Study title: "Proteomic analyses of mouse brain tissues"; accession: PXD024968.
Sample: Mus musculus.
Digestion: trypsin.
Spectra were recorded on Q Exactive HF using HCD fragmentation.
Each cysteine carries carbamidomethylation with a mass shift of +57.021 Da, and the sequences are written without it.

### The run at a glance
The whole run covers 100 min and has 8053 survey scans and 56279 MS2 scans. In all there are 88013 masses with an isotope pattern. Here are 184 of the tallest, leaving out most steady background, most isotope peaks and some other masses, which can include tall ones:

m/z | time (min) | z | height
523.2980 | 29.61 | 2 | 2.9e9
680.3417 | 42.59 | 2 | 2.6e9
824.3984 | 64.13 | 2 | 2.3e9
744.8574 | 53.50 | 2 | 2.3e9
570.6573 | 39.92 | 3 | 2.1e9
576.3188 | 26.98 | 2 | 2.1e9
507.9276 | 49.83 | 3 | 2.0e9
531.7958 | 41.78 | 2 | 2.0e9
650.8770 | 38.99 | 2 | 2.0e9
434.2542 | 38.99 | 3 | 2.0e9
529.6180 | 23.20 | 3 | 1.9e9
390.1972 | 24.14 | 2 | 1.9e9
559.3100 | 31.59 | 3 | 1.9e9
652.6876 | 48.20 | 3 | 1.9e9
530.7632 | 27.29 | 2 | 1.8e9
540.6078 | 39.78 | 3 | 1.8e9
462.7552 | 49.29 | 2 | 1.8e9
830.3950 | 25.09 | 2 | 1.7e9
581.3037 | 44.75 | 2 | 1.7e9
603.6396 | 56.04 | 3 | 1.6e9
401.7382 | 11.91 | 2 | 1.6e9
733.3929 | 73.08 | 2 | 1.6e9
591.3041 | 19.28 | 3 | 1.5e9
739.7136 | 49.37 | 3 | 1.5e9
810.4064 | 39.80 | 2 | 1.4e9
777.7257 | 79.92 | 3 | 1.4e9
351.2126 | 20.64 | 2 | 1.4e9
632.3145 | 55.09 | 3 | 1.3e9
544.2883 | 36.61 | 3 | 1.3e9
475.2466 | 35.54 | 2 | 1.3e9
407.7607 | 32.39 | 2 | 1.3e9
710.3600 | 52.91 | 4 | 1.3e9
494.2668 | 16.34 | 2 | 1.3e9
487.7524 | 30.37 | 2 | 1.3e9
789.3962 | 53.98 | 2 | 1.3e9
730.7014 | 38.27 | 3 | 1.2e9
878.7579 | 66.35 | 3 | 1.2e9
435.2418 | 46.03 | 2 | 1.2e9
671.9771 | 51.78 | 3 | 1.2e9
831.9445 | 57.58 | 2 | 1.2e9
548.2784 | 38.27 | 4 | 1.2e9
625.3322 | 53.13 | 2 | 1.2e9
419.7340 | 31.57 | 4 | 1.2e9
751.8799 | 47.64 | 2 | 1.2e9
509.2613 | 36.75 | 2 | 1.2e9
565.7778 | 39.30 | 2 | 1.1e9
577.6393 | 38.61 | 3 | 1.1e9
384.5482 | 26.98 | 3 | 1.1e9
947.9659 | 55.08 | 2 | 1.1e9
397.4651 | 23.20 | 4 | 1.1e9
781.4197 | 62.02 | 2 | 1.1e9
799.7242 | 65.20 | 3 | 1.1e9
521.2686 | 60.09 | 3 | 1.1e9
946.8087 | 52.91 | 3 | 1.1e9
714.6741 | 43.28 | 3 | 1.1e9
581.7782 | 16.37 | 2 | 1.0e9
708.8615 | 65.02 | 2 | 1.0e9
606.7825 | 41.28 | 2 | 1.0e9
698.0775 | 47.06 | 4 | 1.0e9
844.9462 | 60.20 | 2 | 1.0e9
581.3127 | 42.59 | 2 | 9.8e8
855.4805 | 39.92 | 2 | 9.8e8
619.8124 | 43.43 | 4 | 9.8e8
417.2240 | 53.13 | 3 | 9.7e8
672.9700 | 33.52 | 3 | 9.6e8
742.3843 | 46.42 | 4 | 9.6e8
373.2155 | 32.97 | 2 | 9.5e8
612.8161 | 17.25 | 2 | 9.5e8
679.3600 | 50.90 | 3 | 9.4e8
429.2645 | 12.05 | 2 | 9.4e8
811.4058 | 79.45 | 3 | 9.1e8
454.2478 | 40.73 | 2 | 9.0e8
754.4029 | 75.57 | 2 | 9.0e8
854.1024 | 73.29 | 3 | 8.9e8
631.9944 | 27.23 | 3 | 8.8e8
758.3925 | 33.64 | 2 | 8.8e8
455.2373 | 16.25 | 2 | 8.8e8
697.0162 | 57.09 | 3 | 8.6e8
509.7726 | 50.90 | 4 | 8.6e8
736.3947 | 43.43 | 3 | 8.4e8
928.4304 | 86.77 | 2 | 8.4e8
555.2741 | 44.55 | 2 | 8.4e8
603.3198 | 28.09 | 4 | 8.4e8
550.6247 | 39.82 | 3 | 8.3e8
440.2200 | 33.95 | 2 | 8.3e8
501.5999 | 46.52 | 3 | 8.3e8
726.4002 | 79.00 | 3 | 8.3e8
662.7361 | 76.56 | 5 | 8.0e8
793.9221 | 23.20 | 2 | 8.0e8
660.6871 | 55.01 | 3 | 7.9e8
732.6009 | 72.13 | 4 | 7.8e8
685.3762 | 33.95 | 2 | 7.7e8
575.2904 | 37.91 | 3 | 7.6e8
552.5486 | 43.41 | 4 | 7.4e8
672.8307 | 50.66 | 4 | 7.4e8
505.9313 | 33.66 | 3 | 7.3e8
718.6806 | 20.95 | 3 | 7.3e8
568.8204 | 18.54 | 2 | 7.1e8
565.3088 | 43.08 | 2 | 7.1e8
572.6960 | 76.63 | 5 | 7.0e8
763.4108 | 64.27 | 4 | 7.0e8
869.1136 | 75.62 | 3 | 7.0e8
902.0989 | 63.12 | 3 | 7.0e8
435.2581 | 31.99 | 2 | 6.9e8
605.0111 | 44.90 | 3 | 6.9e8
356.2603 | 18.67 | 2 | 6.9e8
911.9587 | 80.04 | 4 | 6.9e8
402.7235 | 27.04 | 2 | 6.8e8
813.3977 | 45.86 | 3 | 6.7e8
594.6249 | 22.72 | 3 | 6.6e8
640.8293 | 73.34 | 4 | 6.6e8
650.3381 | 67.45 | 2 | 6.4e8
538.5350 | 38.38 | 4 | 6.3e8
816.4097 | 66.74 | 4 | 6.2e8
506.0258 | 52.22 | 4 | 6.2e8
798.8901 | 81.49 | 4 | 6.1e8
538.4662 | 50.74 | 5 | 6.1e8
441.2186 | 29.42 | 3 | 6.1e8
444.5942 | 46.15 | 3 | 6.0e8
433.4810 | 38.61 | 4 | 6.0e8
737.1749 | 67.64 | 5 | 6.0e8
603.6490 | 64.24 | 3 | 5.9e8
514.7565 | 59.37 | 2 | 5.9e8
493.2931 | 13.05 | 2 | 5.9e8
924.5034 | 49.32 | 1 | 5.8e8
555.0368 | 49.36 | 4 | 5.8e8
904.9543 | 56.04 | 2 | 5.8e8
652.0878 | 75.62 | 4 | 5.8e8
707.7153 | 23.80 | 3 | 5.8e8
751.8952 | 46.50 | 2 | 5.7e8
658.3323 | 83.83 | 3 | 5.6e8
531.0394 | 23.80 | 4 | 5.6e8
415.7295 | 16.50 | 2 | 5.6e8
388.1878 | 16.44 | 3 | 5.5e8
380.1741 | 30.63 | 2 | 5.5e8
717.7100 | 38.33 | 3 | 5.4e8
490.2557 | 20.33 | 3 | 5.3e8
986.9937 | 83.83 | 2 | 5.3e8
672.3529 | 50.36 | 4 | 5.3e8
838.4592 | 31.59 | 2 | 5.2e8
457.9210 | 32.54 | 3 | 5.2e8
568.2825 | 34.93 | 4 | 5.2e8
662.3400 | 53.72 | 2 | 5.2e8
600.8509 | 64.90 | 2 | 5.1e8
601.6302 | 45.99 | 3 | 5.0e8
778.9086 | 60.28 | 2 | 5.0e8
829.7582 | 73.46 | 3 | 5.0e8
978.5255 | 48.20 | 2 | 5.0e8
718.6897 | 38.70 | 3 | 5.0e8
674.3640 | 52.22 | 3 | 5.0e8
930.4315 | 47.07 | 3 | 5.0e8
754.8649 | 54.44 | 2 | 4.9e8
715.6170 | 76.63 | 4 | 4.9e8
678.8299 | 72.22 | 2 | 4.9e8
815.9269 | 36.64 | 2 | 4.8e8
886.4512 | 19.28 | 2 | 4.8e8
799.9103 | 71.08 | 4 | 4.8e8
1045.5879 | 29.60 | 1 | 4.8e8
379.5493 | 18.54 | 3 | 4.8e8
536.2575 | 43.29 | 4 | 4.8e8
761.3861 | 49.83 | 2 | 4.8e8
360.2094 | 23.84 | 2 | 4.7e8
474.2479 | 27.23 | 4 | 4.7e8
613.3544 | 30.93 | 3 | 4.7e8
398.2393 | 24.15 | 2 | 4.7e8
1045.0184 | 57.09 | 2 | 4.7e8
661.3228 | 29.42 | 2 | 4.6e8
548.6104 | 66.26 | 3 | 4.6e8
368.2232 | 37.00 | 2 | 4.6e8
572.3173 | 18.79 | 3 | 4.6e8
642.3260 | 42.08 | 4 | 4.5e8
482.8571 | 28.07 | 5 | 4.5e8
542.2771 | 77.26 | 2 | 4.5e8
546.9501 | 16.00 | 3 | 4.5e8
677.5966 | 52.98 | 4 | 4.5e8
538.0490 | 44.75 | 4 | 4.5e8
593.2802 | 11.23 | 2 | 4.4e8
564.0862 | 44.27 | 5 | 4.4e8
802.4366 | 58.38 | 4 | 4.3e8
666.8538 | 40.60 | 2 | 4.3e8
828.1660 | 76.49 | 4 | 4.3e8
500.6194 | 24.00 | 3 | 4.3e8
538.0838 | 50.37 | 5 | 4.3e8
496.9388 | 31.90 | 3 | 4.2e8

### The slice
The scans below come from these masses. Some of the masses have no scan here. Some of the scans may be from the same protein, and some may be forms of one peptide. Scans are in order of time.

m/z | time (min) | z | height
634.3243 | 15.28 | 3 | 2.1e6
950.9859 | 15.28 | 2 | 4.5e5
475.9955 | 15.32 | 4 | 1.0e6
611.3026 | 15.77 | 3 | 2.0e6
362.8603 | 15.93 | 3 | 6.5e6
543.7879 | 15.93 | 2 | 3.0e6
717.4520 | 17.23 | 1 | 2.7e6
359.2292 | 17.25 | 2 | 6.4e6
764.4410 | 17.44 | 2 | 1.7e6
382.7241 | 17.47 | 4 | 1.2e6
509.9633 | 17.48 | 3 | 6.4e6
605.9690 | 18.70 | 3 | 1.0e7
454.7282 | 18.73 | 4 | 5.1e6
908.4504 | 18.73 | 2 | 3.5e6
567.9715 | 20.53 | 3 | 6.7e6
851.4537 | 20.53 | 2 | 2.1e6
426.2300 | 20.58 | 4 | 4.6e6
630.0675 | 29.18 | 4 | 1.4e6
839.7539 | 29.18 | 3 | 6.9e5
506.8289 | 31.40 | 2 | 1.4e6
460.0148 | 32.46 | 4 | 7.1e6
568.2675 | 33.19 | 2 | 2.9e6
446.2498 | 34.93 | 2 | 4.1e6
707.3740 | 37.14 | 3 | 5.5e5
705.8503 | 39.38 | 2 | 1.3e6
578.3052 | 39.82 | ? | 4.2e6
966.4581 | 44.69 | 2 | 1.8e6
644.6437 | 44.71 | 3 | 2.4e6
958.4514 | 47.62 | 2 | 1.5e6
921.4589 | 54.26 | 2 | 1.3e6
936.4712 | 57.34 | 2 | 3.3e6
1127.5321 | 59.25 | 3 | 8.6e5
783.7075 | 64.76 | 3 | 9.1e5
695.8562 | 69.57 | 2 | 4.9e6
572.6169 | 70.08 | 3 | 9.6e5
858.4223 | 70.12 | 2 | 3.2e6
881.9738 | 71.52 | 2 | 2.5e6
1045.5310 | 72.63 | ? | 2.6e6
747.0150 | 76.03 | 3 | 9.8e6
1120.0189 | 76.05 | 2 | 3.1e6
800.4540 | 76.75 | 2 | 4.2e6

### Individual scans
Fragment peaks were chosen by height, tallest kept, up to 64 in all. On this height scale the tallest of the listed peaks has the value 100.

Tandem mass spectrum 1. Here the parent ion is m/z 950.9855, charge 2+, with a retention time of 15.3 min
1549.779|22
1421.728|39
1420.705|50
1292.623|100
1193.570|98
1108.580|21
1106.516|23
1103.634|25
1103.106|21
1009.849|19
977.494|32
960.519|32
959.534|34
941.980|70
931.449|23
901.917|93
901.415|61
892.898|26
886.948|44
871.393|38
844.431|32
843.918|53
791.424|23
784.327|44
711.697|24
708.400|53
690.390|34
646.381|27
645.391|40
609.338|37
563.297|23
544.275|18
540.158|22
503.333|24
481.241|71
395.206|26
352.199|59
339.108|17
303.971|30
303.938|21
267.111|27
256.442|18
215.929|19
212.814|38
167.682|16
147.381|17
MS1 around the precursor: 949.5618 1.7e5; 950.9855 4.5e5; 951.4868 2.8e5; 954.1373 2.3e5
Peptide: ITHEKVSEESEELRSK
Match probability: 0.99
Peaks accounted for: 267.11 -> internal-HE; 352.20 -> b3; 395.21 -> internal-HEK; 481.24 -> b4; 503.33 -> y4; 609.34 -> b5; 690.39 -> b6-H2O; 708.40 -> b6; 843.92 -> y14++; 941.98 -> precursor-H2O++; 977.49 -> y8; 1106.52 -> y9; 1193.57 -> y10; 1292.62 -> y11; 1420.71 -> y12; 1549.78 -> y13

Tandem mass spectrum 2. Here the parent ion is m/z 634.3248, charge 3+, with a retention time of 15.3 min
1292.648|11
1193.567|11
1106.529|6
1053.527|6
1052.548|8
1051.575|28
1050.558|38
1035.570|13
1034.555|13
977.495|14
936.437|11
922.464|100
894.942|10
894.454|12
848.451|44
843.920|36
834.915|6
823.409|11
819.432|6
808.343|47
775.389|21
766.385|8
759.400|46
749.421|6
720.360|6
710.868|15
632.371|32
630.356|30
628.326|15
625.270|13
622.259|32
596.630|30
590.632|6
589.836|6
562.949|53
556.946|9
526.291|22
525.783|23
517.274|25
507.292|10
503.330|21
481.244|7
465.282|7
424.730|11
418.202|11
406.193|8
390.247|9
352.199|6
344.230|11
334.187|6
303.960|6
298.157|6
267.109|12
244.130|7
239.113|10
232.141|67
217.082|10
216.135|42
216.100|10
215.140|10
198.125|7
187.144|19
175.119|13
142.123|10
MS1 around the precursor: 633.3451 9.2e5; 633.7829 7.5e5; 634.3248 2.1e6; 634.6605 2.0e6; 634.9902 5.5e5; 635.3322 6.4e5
Same neutral mass as scan 1, at another charge and at about the same time. Recurring here: that scan's b3, b4, y4, y8, y9, y10, y11 and y14++.
Peptide: ITHEKVSEESEELRSK
Match probability: 0.99
Peaks accounted for: 187.14 -> a2; 215.14 -> b2; 216.14 -> y2-H2O; 334.19 -> b3-H2O; 352.20 -> b3; 390.25 -> y3; 424.73 -> y7++; 481.24 -> b4; 503.33 -> y4; 562.95 -> y14+++; 596.63 -> y15+++; 628.33 -> precursor-H2O+++; 632.37 -> y5; 710.87 -> y12++; 766.39 -> y13-H2O++; 775.39 -> y13++; 834.92 -> y14-H2O++; 843.92 -> y14++; 848.45 -> y7; 894.45 -> y15++; 977.50 -> y8; 1053.53 -> b9; 1106.53 -> y9; 1193.57 -> y10; 1292.65 -> y11

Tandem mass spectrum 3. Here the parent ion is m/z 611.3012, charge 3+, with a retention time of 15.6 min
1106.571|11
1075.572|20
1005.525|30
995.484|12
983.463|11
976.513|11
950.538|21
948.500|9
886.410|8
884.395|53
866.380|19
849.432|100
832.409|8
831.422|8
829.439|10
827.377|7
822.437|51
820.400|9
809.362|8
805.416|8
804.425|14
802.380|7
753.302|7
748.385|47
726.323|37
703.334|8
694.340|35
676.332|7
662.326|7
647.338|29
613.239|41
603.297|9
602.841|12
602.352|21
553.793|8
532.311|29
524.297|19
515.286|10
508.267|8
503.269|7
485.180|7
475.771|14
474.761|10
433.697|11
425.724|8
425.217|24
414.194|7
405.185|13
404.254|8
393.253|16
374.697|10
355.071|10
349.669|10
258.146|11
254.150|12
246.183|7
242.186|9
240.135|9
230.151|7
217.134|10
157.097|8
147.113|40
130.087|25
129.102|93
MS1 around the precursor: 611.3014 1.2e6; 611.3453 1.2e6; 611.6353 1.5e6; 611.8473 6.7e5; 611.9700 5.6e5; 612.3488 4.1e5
Peptide: M[Oxidation]AHEGALTGVTTDQKEK
Match probability: 0.99
Peaks accounted for: 129.10 -> y1-H2O; 130.09 -> y1-NH3; 147.11 -> y1; 157.10 -> internal-GV; 258.15 -> y2-H2O; 374.70 -> y6++; 404.25 -> y3; 405.19 -> b8-H2O++; 414.19 -> b8++; 425.22 -> y7++; 433.70 -> b9-H2O++; 474.76 -> y8++; 485.18 -> b4; 503.27 -> y9++; 515.29 -> y4-NH3; 532.31 -> y4; 553.79 -> y10++; 613.24 -> b6; 647.34 -> y5; 662.33 -> b7-CH4SO; 726.32 -> b7; 748.39 -> y6; 809.36 -> b8-H2O; 820.40 -> b9-CH4SO; 827.38 -> b8; 831.42 -> y7-H2O; 832.41 -> y7-NH3; 849.43 -> y7; 866.38 -> b9-H2O; 884.40 -> b9; 948.50 -> y8; 983.46 -> b10; 1005.53 -> y9; 1106.57 -> y10
Apparently also in the isolation window: ASIKKGEDFVK (2+), giving 246.18 -> y2; 393.25 -> y3; 694.34 -> y6; 822.44 -> y7; 829.44 -> b8; 950.54 -> y8; 976.51 -> b9

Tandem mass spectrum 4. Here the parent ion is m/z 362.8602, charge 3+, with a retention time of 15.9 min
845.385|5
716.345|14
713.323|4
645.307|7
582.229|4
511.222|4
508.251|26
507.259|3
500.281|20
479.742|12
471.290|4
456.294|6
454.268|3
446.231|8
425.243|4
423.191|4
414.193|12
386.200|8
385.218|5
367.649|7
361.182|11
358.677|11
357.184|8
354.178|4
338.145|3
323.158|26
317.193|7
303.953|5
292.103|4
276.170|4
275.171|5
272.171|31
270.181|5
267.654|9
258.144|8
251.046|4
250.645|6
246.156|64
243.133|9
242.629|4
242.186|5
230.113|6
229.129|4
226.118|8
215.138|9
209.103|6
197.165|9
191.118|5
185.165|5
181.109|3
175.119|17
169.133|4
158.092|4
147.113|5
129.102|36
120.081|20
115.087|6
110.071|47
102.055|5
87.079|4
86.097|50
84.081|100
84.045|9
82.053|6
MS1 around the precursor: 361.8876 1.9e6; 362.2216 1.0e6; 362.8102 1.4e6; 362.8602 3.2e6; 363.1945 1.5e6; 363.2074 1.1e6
Peptide: KIEAHFDAR
Match probability: 0.99
Peaks accounted for: 84.05 -> imm(E-H2O); 84.08 -> imm(K-NH3); 86.10 -> imm(L/I); 102.06 -> imm(E); 110.07 -> imm(H); 120.08 -> imm(F); 158.09 -> y1-NH3; 175.12 -> y1; 181.11 -> internal-AH-CO; 209.10 -> internal-AH; 215.14 -> internal-IE-CO; 229.13 -> y2-NH3; 242.19 -> b2; 243.13 -> internal-IE; 246.16 -> y2; 323.16 -> y5++; 338.15 -> internal-EAH; 357.18 -> precursor-NH3+++; 358.68 -> y6++; 361.18 -> y3; 414.19 -> y7-H2O++; 425.24 -> b4-NH3; 479.74 -> y8++; 508.25 -> y4; 645.31 -> y5; 716.35 -> y6; 845.39 -> y7

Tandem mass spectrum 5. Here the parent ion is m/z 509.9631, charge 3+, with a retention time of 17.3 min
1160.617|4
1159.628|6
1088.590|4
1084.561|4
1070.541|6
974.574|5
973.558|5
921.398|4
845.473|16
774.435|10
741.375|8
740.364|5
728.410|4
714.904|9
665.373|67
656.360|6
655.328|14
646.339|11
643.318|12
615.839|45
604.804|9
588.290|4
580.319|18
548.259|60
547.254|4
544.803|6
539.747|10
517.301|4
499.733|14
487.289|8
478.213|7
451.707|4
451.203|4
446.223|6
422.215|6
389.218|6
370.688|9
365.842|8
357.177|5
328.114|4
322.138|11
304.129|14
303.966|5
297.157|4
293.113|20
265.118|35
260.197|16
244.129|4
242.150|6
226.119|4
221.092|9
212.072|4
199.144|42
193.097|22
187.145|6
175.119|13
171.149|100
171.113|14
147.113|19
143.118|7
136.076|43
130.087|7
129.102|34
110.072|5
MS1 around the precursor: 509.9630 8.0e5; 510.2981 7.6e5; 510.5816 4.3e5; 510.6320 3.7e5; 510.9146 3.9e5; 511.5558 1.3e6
Peptide: VVVAADKAKEQELK
Match probability: 0.99
Peaks accounted for: 129.10 -> y1-H2O; 130.09 -> y1-NH3; 143.12 -> internal-VA-CO; 147.11 -> y1; 171.11 -> internal-VA; 171.15 -> a2; 199.14 -> b2; 242.15 -> internal-VAA; 244.13 -> internal-DK; 260.20 -> y2; 357.18 -> internal-VAAD; 487.29 -> y8++; 517.30 -> y4; 544.80 -> y9++; 580.32 -> y10++; 615.84 -> y11++; 646.34 -> y5; 656.36 -> y12-H2O++; 665.37 -> y12++; 714.90 -> y13++; 774.44 -> y6; 845.47 -> y7; 973.56 -> y8; 1088.59 -> y9; 1159.63 -> y10

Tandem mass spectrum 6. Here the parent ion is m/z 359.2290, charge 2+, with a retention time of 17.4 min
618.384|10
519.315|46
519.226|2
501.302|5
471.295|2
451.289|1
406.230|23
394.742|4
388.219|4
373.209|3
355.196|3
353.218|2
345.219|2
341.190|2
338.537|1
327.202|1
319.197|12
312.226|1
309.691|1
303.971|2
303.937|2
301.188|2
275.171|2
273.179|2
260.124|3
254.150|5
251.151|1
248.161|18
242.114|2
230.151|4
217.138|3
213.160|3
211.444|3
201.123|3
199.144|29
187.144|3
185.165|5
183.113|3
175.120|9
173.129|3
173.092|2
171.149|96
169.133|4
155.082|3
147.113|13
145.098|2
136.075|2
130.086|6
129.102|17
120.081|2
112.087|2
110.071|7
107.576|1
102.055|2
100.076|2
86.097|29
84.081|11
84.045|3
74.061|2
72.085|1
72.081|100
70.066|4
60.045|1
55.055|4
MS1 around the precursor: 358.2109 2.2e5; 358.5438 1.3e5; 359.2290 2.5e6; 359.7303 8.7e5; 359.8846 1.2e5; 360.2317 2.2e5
Peptide: VVISATK
Match probability: 0.99
Peaks accounted for: 60.05 -> imm(S); 72.08 -> imm(V); 74.06 -> imm(T); 84.08 -> imm(K-NH3); 86.10 -> imm(L/I); 129.10 -> y1-H2O; 130.09 -> y1-NH3; 145.10 -> internal-AT-CO; 147.11 -> y1; 155.08 -> internal-AT-H2O; 171.15 -> a2; 173.09 -> internal-AT; 173.13 -> internal-IS-CO; 183.11 -> internal-IS-H2O; 185.17 -> internal-VI-CO; 199.14 -> b2; 201.12 -> internal-IS; 213.16 -> internal-VI; 230.15 -> y2-H2O; 242.11 -> internal-SAT-H2O; 248.16 -> y2; 260.12 -> internal-SAT; 301.19 -> y3-H2O; 309.69 -> y6++; 312.23 -> b3; 319.20 -> y3; 373.21 -> internal-ISAT; 388.22 -> y4-H2O; 406.23 -> y4; 501.30 -> y5-H2O; 519.32 -> y5; 618.38 -> y6

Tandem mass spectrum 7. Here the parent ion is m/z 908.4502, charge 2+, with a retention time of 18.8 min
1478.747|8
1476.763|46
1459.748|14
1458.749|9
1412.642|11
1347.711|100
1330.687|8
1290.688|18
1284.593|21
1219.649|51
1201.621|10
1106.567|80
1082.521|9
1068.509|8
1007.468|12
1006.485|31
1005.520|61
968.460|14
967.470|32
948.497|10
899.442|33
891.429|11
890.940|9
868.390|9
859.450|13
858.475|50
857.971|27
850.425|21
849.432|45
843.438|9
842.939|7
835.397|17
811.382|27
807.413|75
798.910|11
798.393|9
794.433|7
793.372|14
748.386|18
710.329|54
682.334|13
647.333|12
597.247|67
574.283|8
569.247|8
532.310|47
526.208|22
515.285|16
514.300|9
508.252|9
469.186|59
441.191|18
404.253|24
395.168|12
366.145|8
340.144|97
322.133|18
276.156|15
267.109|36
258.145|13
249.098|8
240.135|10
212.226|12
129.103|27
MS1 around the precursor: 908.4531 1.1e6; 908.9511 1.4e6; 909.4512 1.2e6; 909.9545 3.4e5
Against scan 3, the neutral mass is about 16.00 Da lighter. The peaks in common include that scan's y3, y4, y5, y6, y7, y8, y9 and y10. Moved by the same mass: that scan's b4 to 469.19, b6 to 597.25, b7 to 710.33, b8 to 811.38, b9 to 868.39.
Peptide: MAHEGALTGVTTDQKEK
Match probability: 0.99
Peaks accounted for: 129.10 -> y1-H2O; 249.10 -> internal-HE-H2O; 258.15 -> y2-H2O; 267.11 -> internal-HE; 276.16 -> y2; 322.13 -> b3-H2O; 340.14 -> b3; 395.17 -> internal-AHEG; 404.25 -> y3; 441.19 -> a4; 469.19 -> b4; 514.30 -> y4-H2O; 515.29 -> y4-NH3; 526.21 -> b5; 532.31 -> y4; 569.25 -> a6; 597.25 -> b6; 647.33 -> y5; 682.33 -> a7; 710.33 -> b7; 748.39 -> y6; 793.37 -> b8-H2O; 798.39 -> y15-H2O++; 798.91 -> y15-NH3++; 807.41 -> y15++; 811.38 -> b8; 835.40 -> b16++; 842.94 -> y16++; 843.44 -> y16++ iso1; 849.43 -> y7; 868.39 -> b9; 899.44 -> precursor-H2O++; 948.50 -> y8; 967.47 -> b10; 1005.52 -> y9; 1068.51 -> b11; 1106.57 -> y10; 1219.65 -> y11; 1284.59 -> b13; 1290.69 -> y12; 1330.69 -> y13-NH3; 1347.71 -> y13; 1412.64 -> b14; 1458.75 -> y14-H2O; 1459.75 -> y14-NH3; 1476.76 -> y14

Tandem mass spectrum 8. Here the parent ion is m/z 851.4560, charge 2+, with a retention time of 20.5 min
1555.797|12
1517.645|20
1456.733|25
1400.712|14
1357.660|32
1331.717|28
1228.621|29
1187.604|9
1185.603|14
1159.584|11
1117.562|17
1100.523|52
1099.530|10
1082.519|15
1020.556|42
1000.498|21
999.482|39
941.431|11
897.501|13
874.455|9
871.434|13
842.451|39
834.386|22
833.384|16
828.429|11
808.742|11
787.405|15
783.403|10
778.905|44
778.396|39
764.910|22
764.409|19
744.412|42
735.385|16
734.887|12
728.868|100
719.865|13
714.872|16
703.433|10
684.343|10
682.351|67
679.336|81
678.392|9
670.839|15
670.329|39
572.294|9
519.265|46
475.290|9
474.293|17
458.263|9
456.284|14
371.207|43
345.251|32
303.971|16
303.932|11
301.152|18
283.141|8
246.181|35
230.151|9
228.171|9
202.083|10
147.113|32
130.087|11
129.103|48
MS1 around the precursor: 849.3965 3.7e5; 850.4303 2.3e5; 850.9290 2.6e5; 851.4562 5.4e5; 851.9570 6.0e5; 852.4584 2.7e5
Peptide: VDRPVDTSETKEVVK
Match probability: 0.99
Peaks accounted for: 129.10 -> y1-H2O; 130.09 -> y1-NH3; 147.11 -> y1; 228.17 -> y2-H2O; 230.15 -> internal-TK; 246.18 -> y2; 345.25 -> y3; 371.21 -> b3; 456.28 -> y4-H2O; 458.26 -> internal-TKEV; 474.29 -> y4; 670.33 -> b12-H2O++; 679.34 -> b12++; 682.35 -> b6; 703.43 -> y6; 719.87 -> b13-H2O++; 728.87 -> b13++; 744.41 -> y13++; 778.40 -> b14++; 778.91 -> b14++ iso1; 783.40 -> b7; 842.45 -> precursor-H2O++; 999.48 -> b9; 1020.56 -> y9; 1082.52 -> b10-H2O; 1100.52 -> b10; 1117.56 -> y10-H2O; 1228.62 -> b11; 1331.72 -> y12; 1357.66 -> b12; 1456.73 -> b13; 1555.80 -> b14

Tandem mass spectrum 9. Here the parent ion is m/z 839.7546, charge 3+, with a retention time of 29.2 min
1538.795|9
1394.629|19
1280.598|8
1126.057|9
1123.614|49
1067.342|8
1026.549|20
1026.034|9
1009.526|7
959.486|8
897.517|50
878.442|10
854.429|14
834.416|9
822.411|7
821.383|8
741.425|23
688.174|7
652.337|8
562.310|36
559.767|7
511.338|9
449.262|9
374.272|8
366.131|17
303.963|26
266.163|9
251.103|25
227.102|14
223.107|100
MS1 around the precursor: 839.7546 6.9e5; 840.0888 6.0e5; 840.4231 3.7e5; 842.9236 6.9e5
Peptide: SYDTGEVKVTAENPEGVTEHKVK
Match probability: 0.99
Peaks accounted for: 223.11 -> a2; 227.10 -> internal-PE; 251.10 -> b2; 266.16 -> internal-HK; 366.13 -> b3; 374.27 -> y3; 449.26 -> y8++; 511.34 -> y4; 562.31 -> y10++; 741.43 -> y6; 897.52 -> y8; 1009.53 -> y9-NH3; 1026.03 -> y19++; 1026.55 -> y9; 1123.61 -> y10; 1280.60 -> b12; 1394.63 -> b13; 1538.80 -> y14

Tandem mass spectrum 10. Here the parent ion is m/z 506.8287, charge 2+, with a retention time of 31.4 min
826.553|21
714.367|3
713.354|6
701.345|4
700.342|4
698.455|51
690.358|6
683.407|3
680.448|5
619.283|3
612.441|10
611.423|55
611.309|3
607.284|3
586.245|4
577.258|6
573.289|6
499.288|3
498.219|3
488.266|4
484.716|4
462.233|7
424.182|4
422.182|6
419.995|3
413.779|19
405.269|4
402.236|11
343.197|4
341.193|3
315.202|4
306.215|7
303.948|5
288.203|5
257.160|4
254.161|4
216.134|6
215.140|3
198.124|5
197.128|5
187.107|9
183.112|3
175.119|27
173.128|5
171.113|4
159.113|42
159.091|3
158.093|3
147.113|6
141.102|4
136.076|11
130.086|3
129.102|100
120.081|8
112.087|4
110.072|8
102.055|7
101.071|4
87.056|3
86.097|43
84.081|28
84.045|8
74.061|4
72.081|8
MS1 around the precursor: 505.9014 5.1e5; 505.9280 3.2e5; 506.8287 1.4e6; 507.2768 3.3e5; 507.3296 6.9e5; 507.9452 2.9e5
Peptide: SVKSPLLIR
Match probability: 0.99
Peaks accounted for: 72.08 -> imm(V); 84.08 -> imm(K-NH3); 86.10 -> imm(L/I); 112.09 -> imm(R-NH3); 158.09 -> y1-NH3; 159.11 -> a2; 175.12 -> y1; 187.11 -> b2; 198.12 -> internal-KS-H2O; 216.13 -> internal-KS; 288.20 -> y2; 306.22 -> y5++; 315.20 -> b3; 402.24 -> b4; 405.27 -> y7-NH3++; 413.78 -> y7++; 499.29 -> b5; 611.42 -> y5; 680.45 -> y6-H2O; 698.46 -> y6; 826.55 -> y7

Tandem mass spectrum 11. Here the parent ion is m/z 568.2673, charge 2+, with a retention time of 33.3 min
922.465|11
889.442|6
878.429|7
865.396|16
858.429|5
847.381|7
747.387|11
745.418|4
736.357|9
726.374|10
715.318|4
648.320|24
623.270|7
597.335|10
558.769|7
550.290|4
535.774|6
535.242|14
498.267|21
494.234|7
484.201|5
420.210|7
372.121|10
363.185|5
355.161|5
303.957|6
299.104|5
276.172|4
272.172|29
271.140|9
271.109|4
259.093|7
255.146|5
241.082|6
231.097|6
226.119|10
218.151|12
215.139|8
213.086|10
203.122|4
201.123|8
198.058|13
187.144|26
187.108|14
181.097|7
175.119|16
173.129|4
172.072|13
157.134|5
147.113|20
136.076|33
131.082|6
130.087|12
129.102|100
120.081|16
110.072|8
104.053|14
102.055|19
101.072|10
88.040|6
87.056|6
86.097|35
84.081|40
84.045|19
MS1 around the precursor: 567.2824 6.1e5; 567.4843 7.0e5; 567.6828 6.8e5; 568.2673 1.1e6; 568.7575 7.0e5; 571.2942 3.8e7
Peptide: NGVEIEMSEK
Match probability: 0.99
Peaks accounted for: 84.05 -> imm(E-H2O); 84.08 -> imm(K-NH3); 86.10 -> imm(L/I); 87.06 -> a1; 102.06 -> imm(E); 104.05 -> imm(M); 129.10 -> y1-H2O; 130.09 -> y1-NH3; 147.11 -> y1; 172.07 -> b2; 271.14 -> b3; 363.19 -> y3; 623.27 -> y5; 736.36 -> y6; 847.38 -> y7-H2O; 865.40 -> y7
Apparently also in the isolation window: EEMVLDDSAK (2+), giving 218.15 -> y2; 259.09 -> b2; 420.21 -> y4; 648.32 -> y6; 747.39 -> y7; 878.43 -> y8

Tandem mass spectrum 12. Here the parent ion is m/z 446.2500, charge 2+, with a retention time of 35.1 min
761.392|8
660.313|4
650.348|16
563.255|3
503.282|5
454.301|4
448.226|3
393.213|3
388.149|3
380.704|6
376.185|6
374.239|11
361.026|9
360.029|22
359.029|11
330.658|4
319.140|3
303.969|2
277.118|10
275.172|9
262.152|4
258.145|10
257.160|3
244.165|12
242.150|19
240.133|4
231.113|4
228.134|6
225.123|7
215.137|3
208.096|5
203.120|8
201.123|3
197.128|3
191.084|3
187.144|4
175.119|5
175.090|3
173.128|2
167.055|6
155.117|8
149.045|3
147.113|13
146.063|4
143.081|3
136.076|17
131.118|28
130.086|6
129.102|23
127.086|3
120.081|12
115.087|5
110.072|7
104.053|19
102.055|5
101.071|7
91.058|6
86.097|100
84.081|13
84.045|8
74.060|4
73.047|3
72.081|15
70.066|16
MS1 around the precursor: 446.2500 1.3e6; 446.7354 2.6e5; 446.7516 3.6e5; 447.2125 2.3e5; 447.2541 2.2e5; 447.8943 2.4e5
Peptide: LQFEVQK
Match probability: 0.99
Peaks accounted for: 72.08 -> imm(V); 84.05 -> imm(E-H2O); 84.08 -> imm(K-NH3); 86.10 -> imm(L/I); 101.07 -> imm(Q); 102.06 -> imm(E); 120.08 -> imm(F); 129.10 -> y1-H2O; 130.09 -> y1-NH3; 147.11 -> y1; 225.12 -> b2-NH3; 228.13 -> internal-VQ; 242.15 -> b2; 257.16 -> y2-H2O; 258.15 -> y2-NH3; 275.17 -> y2; 277.12 -> internal-FE; 374.24 -> y3; 376.19 -> internal-FEV; 380.70 -> y6-H2O++; 503.28 -> y4; 650.35 -> y5

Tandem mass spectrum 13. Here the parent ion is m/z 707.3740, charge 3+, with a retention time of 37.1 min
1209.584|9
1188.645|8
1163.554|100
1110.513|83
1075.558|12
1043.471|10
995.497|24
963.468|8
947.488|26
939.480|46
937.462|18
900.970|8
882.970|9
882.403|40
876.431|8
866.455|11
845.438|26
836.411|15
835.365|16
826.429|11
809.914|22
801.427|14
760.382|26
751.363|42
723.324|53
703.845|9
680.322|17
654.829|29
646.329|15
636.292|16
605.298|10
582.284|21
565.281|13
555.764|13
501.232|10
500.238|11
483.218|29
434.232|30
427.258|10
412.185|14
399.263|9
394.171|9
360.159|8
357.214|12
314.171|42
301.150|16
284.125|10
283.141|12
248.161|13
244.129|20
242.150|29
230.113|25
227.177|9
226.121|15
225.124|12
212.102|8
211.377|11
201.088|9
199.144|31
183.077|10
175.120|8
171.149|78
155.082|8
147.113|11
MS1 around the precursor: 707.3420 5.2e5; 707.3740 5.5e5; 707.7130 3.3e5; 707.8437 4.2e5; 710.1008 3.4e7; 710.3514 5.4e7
Peptide: LQFEVQKVDRPVDTSETK as its M+1 isotope
Match probability: 0.90
Peaks accounted for: 147.11 -> y1; 225.12 -> b2-NH3; 242.15 -> b2; 248.16 -> y2; 283.14 -> y5++; 501.23 -> b4-NH3; 565.28 -> y5; 680.32 -> y6; 801.43 -> y14++; 876.43 -> y8; 939.48 -> y16++

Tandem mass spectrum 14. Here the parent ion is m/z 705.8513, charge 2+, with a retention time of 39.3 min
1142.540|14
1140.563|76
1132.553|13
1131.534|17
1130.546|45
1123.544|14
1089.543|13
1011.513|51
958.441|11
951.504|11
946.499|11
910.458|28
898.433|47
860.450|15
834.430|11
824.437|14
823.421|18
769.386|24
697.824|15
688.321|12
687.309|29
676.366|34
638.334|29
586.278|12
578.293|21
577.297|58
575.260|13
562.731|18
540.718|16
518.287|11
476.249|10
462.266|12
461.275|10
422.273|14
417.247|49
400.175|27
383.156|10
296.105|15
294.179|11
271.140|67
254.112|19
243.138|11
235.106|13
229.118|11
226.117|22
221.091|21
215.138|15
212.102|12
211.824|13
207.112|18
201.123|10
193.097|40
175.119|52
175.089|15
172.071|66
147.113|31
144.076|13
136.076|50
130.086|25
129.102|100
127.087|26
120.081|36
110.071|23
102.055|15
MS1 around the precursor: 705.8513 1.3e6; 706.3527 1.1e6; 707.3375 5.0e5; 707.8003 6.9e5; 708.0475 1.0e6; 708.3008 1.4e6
Compared with scan 11, this peptide measures about 275.17 Da heavier. Recurring here: scan 11's b2, b3 and y1. Shifted by that mass: that scan's y5 to 898.43 (y7 here), y6 to 1011.51 (y8 here), y7 to 1140.56 (y9 here).
Peptide: NGVEIEMSEKFK
Match probability: 0.99
Peaks accounted for: 102.06 -> imm(E); 120.08 -> imm(F); 129.10 -> y1-H2O; 130.09 -> y1-NH3; 144.08 -> a2; 147.11 -> y1; 172.07 -> b2; 254.11 -> b3-NH3; 271.14 -> b3; 294.18 -> y2; 383.16 -> b4-NH3; 400.18 -> b4; 422.27 -> y3; 769.39 -> y6; 898.43 -> y7; 1011.51 -> y8; 1123.54 -> y9-NH3; 1140.56 -> y9

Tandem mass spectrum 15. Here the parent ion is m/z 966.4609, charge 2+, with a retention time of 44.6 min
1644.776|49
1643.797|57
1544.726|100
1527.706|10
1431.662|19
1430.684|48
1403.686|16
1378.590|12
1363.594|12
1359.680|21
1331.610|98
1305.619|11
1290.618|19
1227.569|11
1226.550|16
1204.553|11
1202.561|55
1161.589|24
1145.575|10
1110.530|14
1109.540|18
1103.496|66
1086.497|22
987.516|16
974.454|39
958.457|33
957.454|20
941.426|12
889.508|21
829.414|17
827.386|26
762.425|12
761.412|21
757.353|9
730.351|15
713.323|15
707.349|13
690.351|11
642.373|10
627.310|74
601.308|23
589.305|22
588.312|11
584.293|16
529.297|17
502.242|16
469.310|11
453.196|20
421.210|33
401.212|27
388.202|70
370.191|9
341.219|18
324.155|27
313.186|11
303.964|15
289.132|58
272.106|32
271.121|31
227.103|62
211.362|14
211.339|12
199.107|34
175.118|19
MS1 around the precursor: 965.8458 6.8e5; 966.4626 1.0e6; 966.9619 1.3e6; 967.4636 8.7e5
Peptide: CKVNVEVEFAEPEPER
Match probability: 0.99
Peaks accounted for: 175.12 -> y1; 199.11 -> internal-EP-CO; 227.10 -> internal-EP; 271.12 -> b2-H2O; 272.11 -> b2-NH3; 289.13 -> b2; 313.19 -> internal-VNV; 324.16 -> internal-PEP; 370.19 -> b3-H2O; 388.20 -> b3; 401.21 -> y3; 453.20 -> internal-EPEP; 502.24 -> b4; 584.29 -> b5-NH3; 601.31 -> b5; 627.31 -> y5; 713.32 -> b6-NH3; 730.35 -> b6; 757.35 -> b13-H2O++; 827.39 -> y7; 829.41 -> b7; 941.43 -> b8-NH3; 957.45 -> precursor-H2O++; 958.46 -> b8; 974.45 -> y8; 1103.50 -> y9; 1202.56 -> y10; 1305.62 -> b11; 1331.61 -> y11; 1430.68 -> y12; 1527.71 -> y13-NH3; 1544.73 -> y13; 1643.80 -> y14

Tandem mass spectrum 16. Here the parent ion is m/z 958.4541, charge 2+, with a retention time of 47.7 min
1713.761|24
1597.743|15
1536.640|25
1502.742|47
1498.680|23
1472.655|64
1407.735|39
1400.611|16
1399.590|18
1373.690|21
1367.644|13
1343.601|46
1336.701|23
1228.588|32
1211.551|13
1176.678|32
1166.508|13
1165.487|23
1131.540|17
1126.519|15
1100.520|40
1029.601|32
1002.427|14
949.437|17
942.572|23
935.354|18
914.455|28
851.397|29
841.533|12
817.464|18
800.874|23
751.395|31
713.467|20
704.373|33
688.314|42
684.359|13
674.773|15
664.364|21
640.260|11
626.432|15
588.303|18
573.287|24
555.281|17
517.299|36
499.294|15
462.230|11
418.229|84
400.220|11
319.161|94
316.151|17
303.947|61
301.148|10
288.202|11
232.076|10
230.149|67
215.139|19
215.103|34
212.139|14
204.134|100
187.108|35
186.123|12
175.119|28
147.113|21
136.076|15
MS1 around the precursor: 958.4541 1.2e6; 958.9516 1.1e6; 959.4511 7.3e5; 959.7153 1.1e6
Peptide: DVTKEDQGEYSFVVDGK
Match probability: 0.99
Peaks accounted for: 136.08 -> imm(Y); 147.11 -> y1; 186.12 -> y2-H2O; 187.11 -> a2; 204.13 -> y2; 212.14 -> internal-TK-H2O; 215.10 -> b2; 230.15 -> internal-TK; 301.15 -> y3-H2O; 316.15 -> b3; 319.16 -> y3; 400.22 -> y4-H2O; 418.23 -> y4; 499.29 -> y5-H2O; 517.30 -> y5; 555.28 -> b5-H2O; 573.29 -> b5; 664.36 -> y6; 688.31 -> b6; 751.40 -> y7; 800.87 -> y14++; 851.40 -> y15++; 914.46 -> y8; 949.44 -> precursor-H2O++; 1002.43 -> b9; 1100.52 -> y10; 1165.49 -> b10; 1211.55 -> y11-NH3; 1228.59 -> y11; 1343.60 -> y12; 1399.59 -> b12; 1472.66 -> y13; 1498.68 -> b13; 1597.74 -> b14

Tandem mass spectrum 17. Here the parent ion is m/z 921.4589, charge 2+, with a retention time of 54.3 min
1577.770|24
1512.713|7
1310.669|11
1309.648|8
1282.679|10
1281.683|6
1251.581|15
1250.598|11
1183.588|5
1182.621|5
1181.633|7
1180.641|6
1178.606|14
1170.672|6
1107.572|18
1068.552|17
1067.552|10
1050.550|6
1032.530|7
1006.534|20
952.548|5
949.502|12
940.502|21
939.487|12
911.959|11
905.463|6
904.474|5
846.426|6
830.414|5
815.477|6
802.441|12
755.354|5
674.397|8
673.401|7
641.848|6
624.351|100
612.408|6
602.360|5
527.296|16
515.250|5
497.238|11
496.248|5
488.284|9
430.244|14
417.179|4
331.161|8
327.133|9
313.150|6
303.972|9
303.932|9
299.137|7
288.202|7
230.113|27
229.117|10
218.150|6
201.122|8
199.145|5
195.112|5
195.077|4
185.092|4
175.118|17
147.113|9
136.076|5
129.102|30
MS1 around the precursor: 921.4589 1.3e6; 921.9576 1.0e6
Peptide: TQTTTMATGPEVPPPWK
Match probability: 0.99
Peaks accounted for: 129.10 -> y1-H2O; 147.11 -> y1; 230.11 -> b2; 313.15 -> b3-H2O; 331.16 -> b3; 430.24 -> y3; 515.25 -> b5-H2O; 527.30 -> y4; 624.35 -> y5; 949.50 -> y8; 1006.53 -> y9; 1107.57 -> y10; 1178.61 -> y11; 1309.65 -> y12

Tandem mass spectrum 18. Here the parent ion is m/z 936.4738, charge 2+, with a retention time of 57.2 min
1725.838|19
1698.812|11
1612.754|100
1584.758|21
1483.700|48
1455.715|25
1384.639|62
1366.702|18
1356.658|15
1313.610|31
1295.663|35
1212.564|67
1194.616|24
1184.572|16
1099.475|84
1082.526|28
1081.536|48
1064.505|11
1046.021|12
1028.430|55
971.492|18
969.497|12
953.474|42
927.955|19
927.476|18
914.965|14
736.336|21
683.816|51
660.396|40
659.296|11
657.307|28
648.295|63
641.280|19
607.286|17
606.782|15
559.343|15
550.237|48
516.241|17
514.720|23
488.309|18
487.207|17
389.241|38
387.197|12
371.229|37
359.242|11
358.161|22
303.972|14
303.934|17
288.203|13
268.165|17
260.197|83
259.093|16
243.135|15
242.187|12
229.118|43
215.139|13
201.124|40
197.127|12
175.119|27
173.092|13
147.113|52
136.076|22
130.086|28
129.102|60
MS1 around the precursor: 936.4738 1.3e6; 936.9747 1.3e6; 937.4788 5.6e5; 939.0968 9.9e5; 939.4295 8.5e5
Peptide: RTEEGYYEAITAVELK
Match probability: 0.99
Peaks accounted for: 129.10 -> y1-H2O; 130.09 -> y1-NH3; 136.08 -> imm(Y); 147.11 -> y1; 173.09 -> internal-TA; 197.13 -> internal-IT-H2O; 201.12 -> internal-VE-CO; 215.14 -> internal-IT; 229.12 -> internal-VE; 242.19 -> y2-H2O; 243.14 -> internal-EL; 259.09 -> internal-EE; 260.20 -> y2; 371.23 -> y3-H2O; 387.20 -> b3; 389.24 -> y3; 488.31 -> y4; 514.72 -> b8++; 516.24 -> b4; 550.24 -> b9++; 559.34 -> y5; 606.78 -> b10++; 607.29 -> b10++ iso1; 648.30 -> b11-H2O++; 657.31 -> b11++; 660.40 -> y6; 683.82 -> b12-H2O++; 736.34 -> b6; 927.48 -> precursor-H2O++; 927.96 -> precursor-NH3++; 1028.43 -> b8; 1099.48 -> b9; 1212.56 -> b10; 1313.61 -> b11; 1384.64 -> b12; 1455.72 -> a13; 1483.70 -> b13; 1584.76 -> a14; 1612.75 -> b14; 1698.81 -> y15-NH3; 1725.84 -> b15

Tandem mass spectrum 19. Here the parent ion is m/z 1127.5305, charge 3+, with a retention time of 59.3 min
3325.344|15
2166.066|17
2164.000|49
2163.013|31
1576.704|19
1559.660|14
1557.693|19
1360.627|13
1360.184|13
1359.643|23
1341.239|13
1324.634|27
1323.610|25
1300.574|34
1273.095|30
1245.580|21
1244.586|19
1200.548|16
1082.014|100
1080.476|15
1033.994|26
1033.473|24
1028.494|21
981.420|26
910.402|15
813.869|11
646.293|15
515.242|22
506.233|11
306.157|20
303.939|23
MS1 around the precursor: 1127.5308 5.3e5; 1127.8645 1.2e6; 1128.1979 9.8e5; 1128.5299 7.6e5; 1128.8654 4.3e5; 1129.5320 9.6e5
Peptide: TQTTTMATGPEVPPPWKQEGYVASSTEAEMR
Match probability: 0.90
Peaks accounted for: 306.16 -> y2; 506.23 -> y4; 515.24 -> b5-H2O; 646.29 -> b6-H2O; 910.40 -> y8; 981.42 -> y9; 1033.47 -> y18++; 1080.48 -> y10; 1082.01 -> y19++; 1200.55 -> b12-H2O; 1244.59 -> y22++; 1273.10 -> y23++; 1300.57 -> y12; 1323.61 -> y24++; 1557.69 -> y14; 2163.01 -> y19; 2164.00 -> y19 iso1

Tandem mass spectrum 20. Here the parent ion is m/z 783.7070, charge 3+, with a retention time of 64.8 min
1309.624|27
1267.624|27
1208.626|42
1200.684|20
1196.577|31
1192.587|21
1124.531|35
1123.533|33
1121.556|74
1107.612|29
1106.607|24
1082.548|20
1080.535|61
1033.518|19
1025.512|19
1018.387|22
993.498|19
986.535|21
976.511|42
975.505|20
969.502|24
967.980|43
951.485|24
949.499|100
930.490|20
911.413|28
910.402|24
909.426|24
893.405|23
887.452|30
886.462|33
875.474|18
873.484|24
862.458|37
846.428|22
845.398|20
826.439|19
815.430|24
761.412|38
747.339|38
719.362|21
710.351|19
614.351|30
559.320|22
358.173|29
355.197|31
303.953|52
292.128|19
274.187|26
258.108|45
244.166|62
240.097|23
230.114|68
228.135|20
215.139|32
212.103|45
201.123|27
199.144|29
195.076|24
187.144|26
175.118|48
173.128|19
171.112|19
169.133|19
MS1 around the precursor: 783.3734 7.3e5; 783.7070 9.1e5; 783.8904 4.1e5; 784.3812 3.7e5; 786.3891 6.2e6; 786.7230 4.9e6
Peptide: TQQEM[Oxidation]LYQTQMSTFIQEPK as its M+2 isotope
Match probability: 0.99
Peaks accounted for: 212.10 -> b2-H2O; 230.11 -> b2; 244.17 -> y2; 355.20 -> y3-H2O; 358.17 -> b3; 614.35 -> y5; 710.35 -> y12-H2O++; 719.36 -> y12++; 747.34 -> b6; 761.41 -> y6; 862.46 -> y7; 910.40 -> b7; 911.41 -> b7 iso1; 949.50 -> y8; 1080.54 -> y9; 1123.53 -> y18++; 1309.62 -> y11

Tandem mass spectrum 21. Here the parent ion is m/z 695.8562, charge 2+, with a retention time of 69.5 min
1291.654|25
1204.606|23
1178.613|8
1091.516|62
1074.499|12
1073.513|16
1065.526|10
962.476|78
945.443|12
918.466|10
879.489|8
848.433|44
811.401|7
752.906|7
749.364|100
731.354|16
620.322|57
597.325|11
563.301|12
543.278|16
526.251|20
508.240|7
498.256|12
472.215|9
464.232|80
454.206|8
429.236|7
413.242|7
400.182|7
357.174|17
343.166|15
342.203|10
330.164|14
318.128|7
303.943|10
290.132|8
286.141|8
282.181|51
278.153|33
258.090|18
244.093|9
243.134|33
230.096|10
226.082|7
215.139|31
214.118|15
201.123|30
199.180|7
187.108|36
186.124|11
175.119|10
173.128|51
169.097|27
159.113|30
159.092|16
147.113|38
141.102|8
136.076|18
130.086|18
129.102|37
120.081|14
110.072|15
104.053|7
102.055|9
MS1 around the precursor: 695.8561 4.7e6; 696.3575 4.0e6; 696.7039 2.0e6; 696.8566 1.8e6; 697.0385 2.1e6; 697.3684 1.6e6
Peptide: VSLENVEGVWMK
Match probability: 0.99
Peaks accounted for: 102.06 -> imm(E); 104.05 -> imm(M); 129.10 -> y1-H2O; 130.09 -> y1-NH3; 147.11 -> y1; 159.09 -> imm(W); 159.11 -> a2; 169.10 -> b2-H2O; 173.13 -> internal-SL-CO; 186.12 -> internal-NV-CO; 187.11 -> b2; 201.12 -> internal-SL; 214.12 -> internal-NV; 215.14 -> internal-LE-CO; 226.08 -> internal-EN-H2O; 243.13 -> internal-LE; 244.09 -> internal-EN; 278.15 -> y2; 282.18 -> b3-H2O; 286.14 -> internal-VEG; 290.13 -> internal-WM-CO; 318.13 -> internal-WM; 330.16 -> internal-SLE; 357.17 -> internal-LEN; 400.18 -> internal-NVEG; 429.24 -> b4; 464.23 -> y3; 472.22 -> internal-EGVW; 526.25 -> b5-NH3; 543.28 -> b5; 563.30 -> y4; 620.32 -> y5; 731.35 -> y6-H2O; 749.36 -> y6; 848.43 -> y7; 945.44 -> y8-NH3; 962.48 -> y8; 1073.51 -> y9-H2O; 1074.50 -> y9-NH3; 1091.52 -> y9; 1204.61 -> y10

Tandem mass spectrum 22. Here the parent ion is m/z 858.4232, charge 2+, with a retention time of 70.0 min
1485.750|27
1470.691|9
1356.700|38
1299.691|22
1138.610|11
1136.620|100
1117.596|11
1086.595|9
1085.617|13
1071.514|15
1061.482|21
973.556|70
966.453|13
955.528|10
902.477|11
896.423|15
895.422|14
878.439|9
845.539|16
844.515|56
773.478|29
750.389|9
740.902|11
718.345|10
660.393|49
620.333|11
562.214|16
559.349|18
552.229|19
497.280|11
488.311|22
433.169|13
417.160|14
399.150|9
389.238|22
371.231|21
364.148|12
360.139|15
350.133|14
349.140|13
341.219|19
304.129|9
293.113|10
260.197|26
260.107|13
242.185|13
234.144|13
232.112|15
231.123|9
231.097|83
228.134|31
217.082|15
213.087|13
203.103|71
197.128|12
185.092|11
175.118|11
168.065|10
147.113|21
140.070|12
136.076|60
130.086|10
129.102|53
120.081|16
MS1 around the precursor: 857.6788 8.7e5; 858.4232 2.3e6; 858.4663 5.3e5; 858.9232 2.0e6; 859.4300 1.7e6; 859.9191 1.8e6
Relative to scan 18, this peptide measures about 156.10 Da lighter. Recurring here: that scan's y1, y2, y3, y4, y5 and y6. Moved by the same mass: scan 18's b3 to 231.10 (b2 here), b4 to 360.14 (b3 here).
Peptide: TEEGYYEAITAVELK
Match probability: 0.99
Peaks accounted for: 129.10 -> y1-H2O; 130.09 -> y1-NH3; 136.08 -> imm(Y); 147.11 -> y1; 203.10 -> a2; 213.09 -> b2-H2O; 231.10 -> b2; 242.19 -> y2-H2O; 260.20 -> y2; 293.11 -> internal-YE; 350.13 -> internal-EGY; 360.14 -> b3; 364.15 -> internal-YEA; 371.23 -> y3-H2O; 389.24 -> y3; 399.15 -> b4-H2O; 417.16 -> b4; 488.31 -> y4; 559.35 -> y5; 562.21 -> b5-H2O; 660.39 -> y6; 773.48 -> y7; 844.52 -> y8; 973.56 -> y9; 1136.62 -> y10; 1299.69 -> y11; 1356.70 -> y12; 1485.75 -> y13

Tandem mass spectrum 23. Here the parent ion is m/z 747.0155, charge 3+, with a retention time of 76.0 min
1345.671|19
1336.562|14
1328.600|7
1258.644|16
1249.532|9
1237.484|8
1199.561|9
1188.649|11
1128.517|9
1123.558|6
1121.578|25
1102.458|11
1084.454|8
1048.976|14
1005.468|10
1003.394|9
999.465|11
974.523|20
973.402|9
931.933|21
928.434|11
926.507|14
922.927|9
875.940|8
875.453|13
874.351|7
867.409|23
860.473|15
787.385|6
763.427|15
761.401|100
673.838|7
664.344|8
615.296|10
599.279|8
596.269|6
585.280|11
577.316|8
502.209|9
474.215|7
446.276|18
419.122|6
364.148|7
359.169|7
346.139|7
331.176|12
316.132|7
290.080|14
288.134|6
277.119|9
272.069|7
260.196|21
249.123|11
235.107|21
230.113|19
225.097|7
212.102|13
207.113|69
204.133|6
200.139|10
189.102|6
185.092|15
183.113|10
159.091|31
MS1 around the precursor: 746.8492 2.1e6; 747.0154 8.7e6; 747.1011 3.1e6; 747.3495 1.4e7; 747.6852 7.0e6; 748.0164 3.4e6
Peptide: AASFECEVSHFNVPSMWLK
Match probability: 0.99
Peaks accounted for: 159.09 -> imm(W); 185.09 -> internal-PS; 207.11 -> internal-SF-CO; 212.10 -> b3-H2O; 225.10 -> internal-SH; 230.11 -> b3; 235.11 -> internal-SF; 249.12 -> internal-FE-CO; 260.20 -> y2; 272.07 -> internal-EC-H2O; 277.12 -> internal-FE; 290.08 -> internal-EC; 316.13 -> internal-PSM; 346.14 -> internal-SFE-H2O; 359.17 -> b4-H2O; 364.15 -> internal-SFE; 419.12 -> internal-ECE; 446.28 -> y3; 502.21 -> internal-PSMW; 577.32 -> y4; 615.30 -> internal-PSMWL; 664.34 -> y5; 761.40 -> y6; 787.39 -> y13++; 860.47 -> y7; 867.41 -> y14++; 922.93 -> y15-H2O++; 931.93 -> y15++; 974.52 -> y8; 1005.47 -> y16++; 1048.98 -> y17++; 1121.58 -> y9; 1258.64 -> y10; 1345.67 -> y11

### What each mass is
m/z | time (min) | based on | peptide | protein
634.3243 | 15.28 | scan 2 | ITHEKVSEESEELRSK | Ttn
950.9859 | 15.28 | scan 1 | ITHEKVSEESEELRSK | Ttn
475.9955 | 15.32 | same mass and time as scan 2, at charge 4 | ITHEKVSEESEELRSK | Ttn
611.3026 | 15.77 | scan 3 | M[Oxidation]AHEGALTGVTTDQKEK | Ttn
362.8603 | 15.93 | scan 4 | KIEAHFDAR | Ttn
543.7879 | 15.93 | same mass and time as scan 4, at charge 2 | KIEAHFDAR | Ttn
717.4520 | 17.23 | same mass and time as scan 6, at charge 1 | VVISATK | Ttn
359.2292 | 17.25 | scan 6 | VVISATK | Ttn
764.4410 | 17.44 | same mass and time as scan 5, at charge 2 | VVVAADKAKEQELK | Ttn
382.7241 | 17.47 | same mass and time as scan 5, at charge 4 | VVVAADKAKEQELK | Ttn
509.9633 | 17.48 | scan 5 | VVVAADKAKEQELK | Ttn
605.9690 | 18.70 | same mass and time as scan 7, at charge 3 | MAHEGALTGVTTDQKEK | Ttn
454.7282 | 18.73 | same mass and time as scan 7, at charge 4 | MAHEGALTGVTTDQKEK | Ttn
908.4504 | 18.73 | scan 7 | MAHEGALTGVTTDQKEK | Ttn
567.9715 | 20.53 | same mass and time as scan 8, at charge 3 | VDRPVDTSETKEVVK | Ttn
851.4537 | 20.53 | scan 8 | VDRPVDTSETKEVVK | Ttn
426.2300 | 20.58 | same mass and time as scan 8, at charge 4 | VDRPVDTSETKEVVK | Ttn
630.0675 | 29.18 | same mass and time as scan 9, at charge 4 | SYDTGEVKVTAENPEGVTEHKVK | Ttn
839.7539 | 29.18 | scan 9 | SYDTGEVKVTAENPEGVTEHKVK | Ttn
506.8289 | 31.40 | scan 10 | SVKSPLLIR | Ttn
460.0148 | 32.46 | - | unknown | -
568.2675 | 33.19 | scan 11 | NGVEIEMSEK | Ttn
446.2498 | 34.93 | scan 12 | LQFEVQK | Ttn
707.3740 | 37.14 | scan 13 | LQFEVQKVDRPVDTSETK as its M+1 isotope | Ttn
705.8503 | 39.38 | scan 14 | NGVEIEMSEKFK | Ttn
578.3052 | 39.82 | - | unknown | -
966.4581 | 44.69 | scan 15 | CKVNVEVEFAEPEPER | Ttn
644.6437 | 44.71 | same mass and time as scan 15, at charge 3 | CKVNVEVEFAEPEPER | Ttn
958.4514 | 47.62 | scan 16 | DVTKEDQGEYSFVVDGK | Ttn
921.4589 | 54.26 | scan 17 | TQTTTMATGPEVPPPWK | Ttn
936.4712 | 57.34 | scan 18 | RTEEGYYEAITAVELK | Ttn
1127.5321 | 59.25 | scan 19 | TQTTTMATGPEVPPPWKQEGYVASSTEAEMR | Ttn
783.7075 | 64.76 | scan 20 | TQQEM[Oxidation]LYQTQMSTFIQEPK as its M+2 isotope | Ttn
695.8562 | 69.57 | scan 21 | VSLENVEGVWMK | Ttn
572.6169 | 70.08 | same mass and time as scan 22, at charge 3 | TEEGYYEAITAVELK | Ttn
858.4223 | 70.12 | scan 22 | TEEGYYEAITAVELK | Ttn
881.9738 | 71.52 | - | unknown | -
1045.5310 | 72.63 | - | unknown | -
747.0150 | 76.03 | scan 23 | AASFECEVSHFNVPSMWLK | Ttn
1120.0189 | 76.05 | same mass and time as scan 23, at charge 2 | AASFECEVSHFNVPSMWLK | Ttn
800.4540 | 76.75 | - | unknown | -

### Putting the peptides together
- Scans 1, 2, 3, 4, 5, 6, 7, 8, 9, 10, 11, 12, 13, 14, 15, 16, 17, 18, 19, 20, 21, 22 and 23: 21 peptides of Titin (Ttn, A2ASS6). These scans cover residues 224-232, 319-327, 329-359, 478-491, 524-530, 1185-1203, 1649-1664, 1828-1844, 1910-1932, 1963-1984, 1991-2006, 2010-2025, 2333-2349, 2385-2396 and 2904-2934 of its 35213 residues.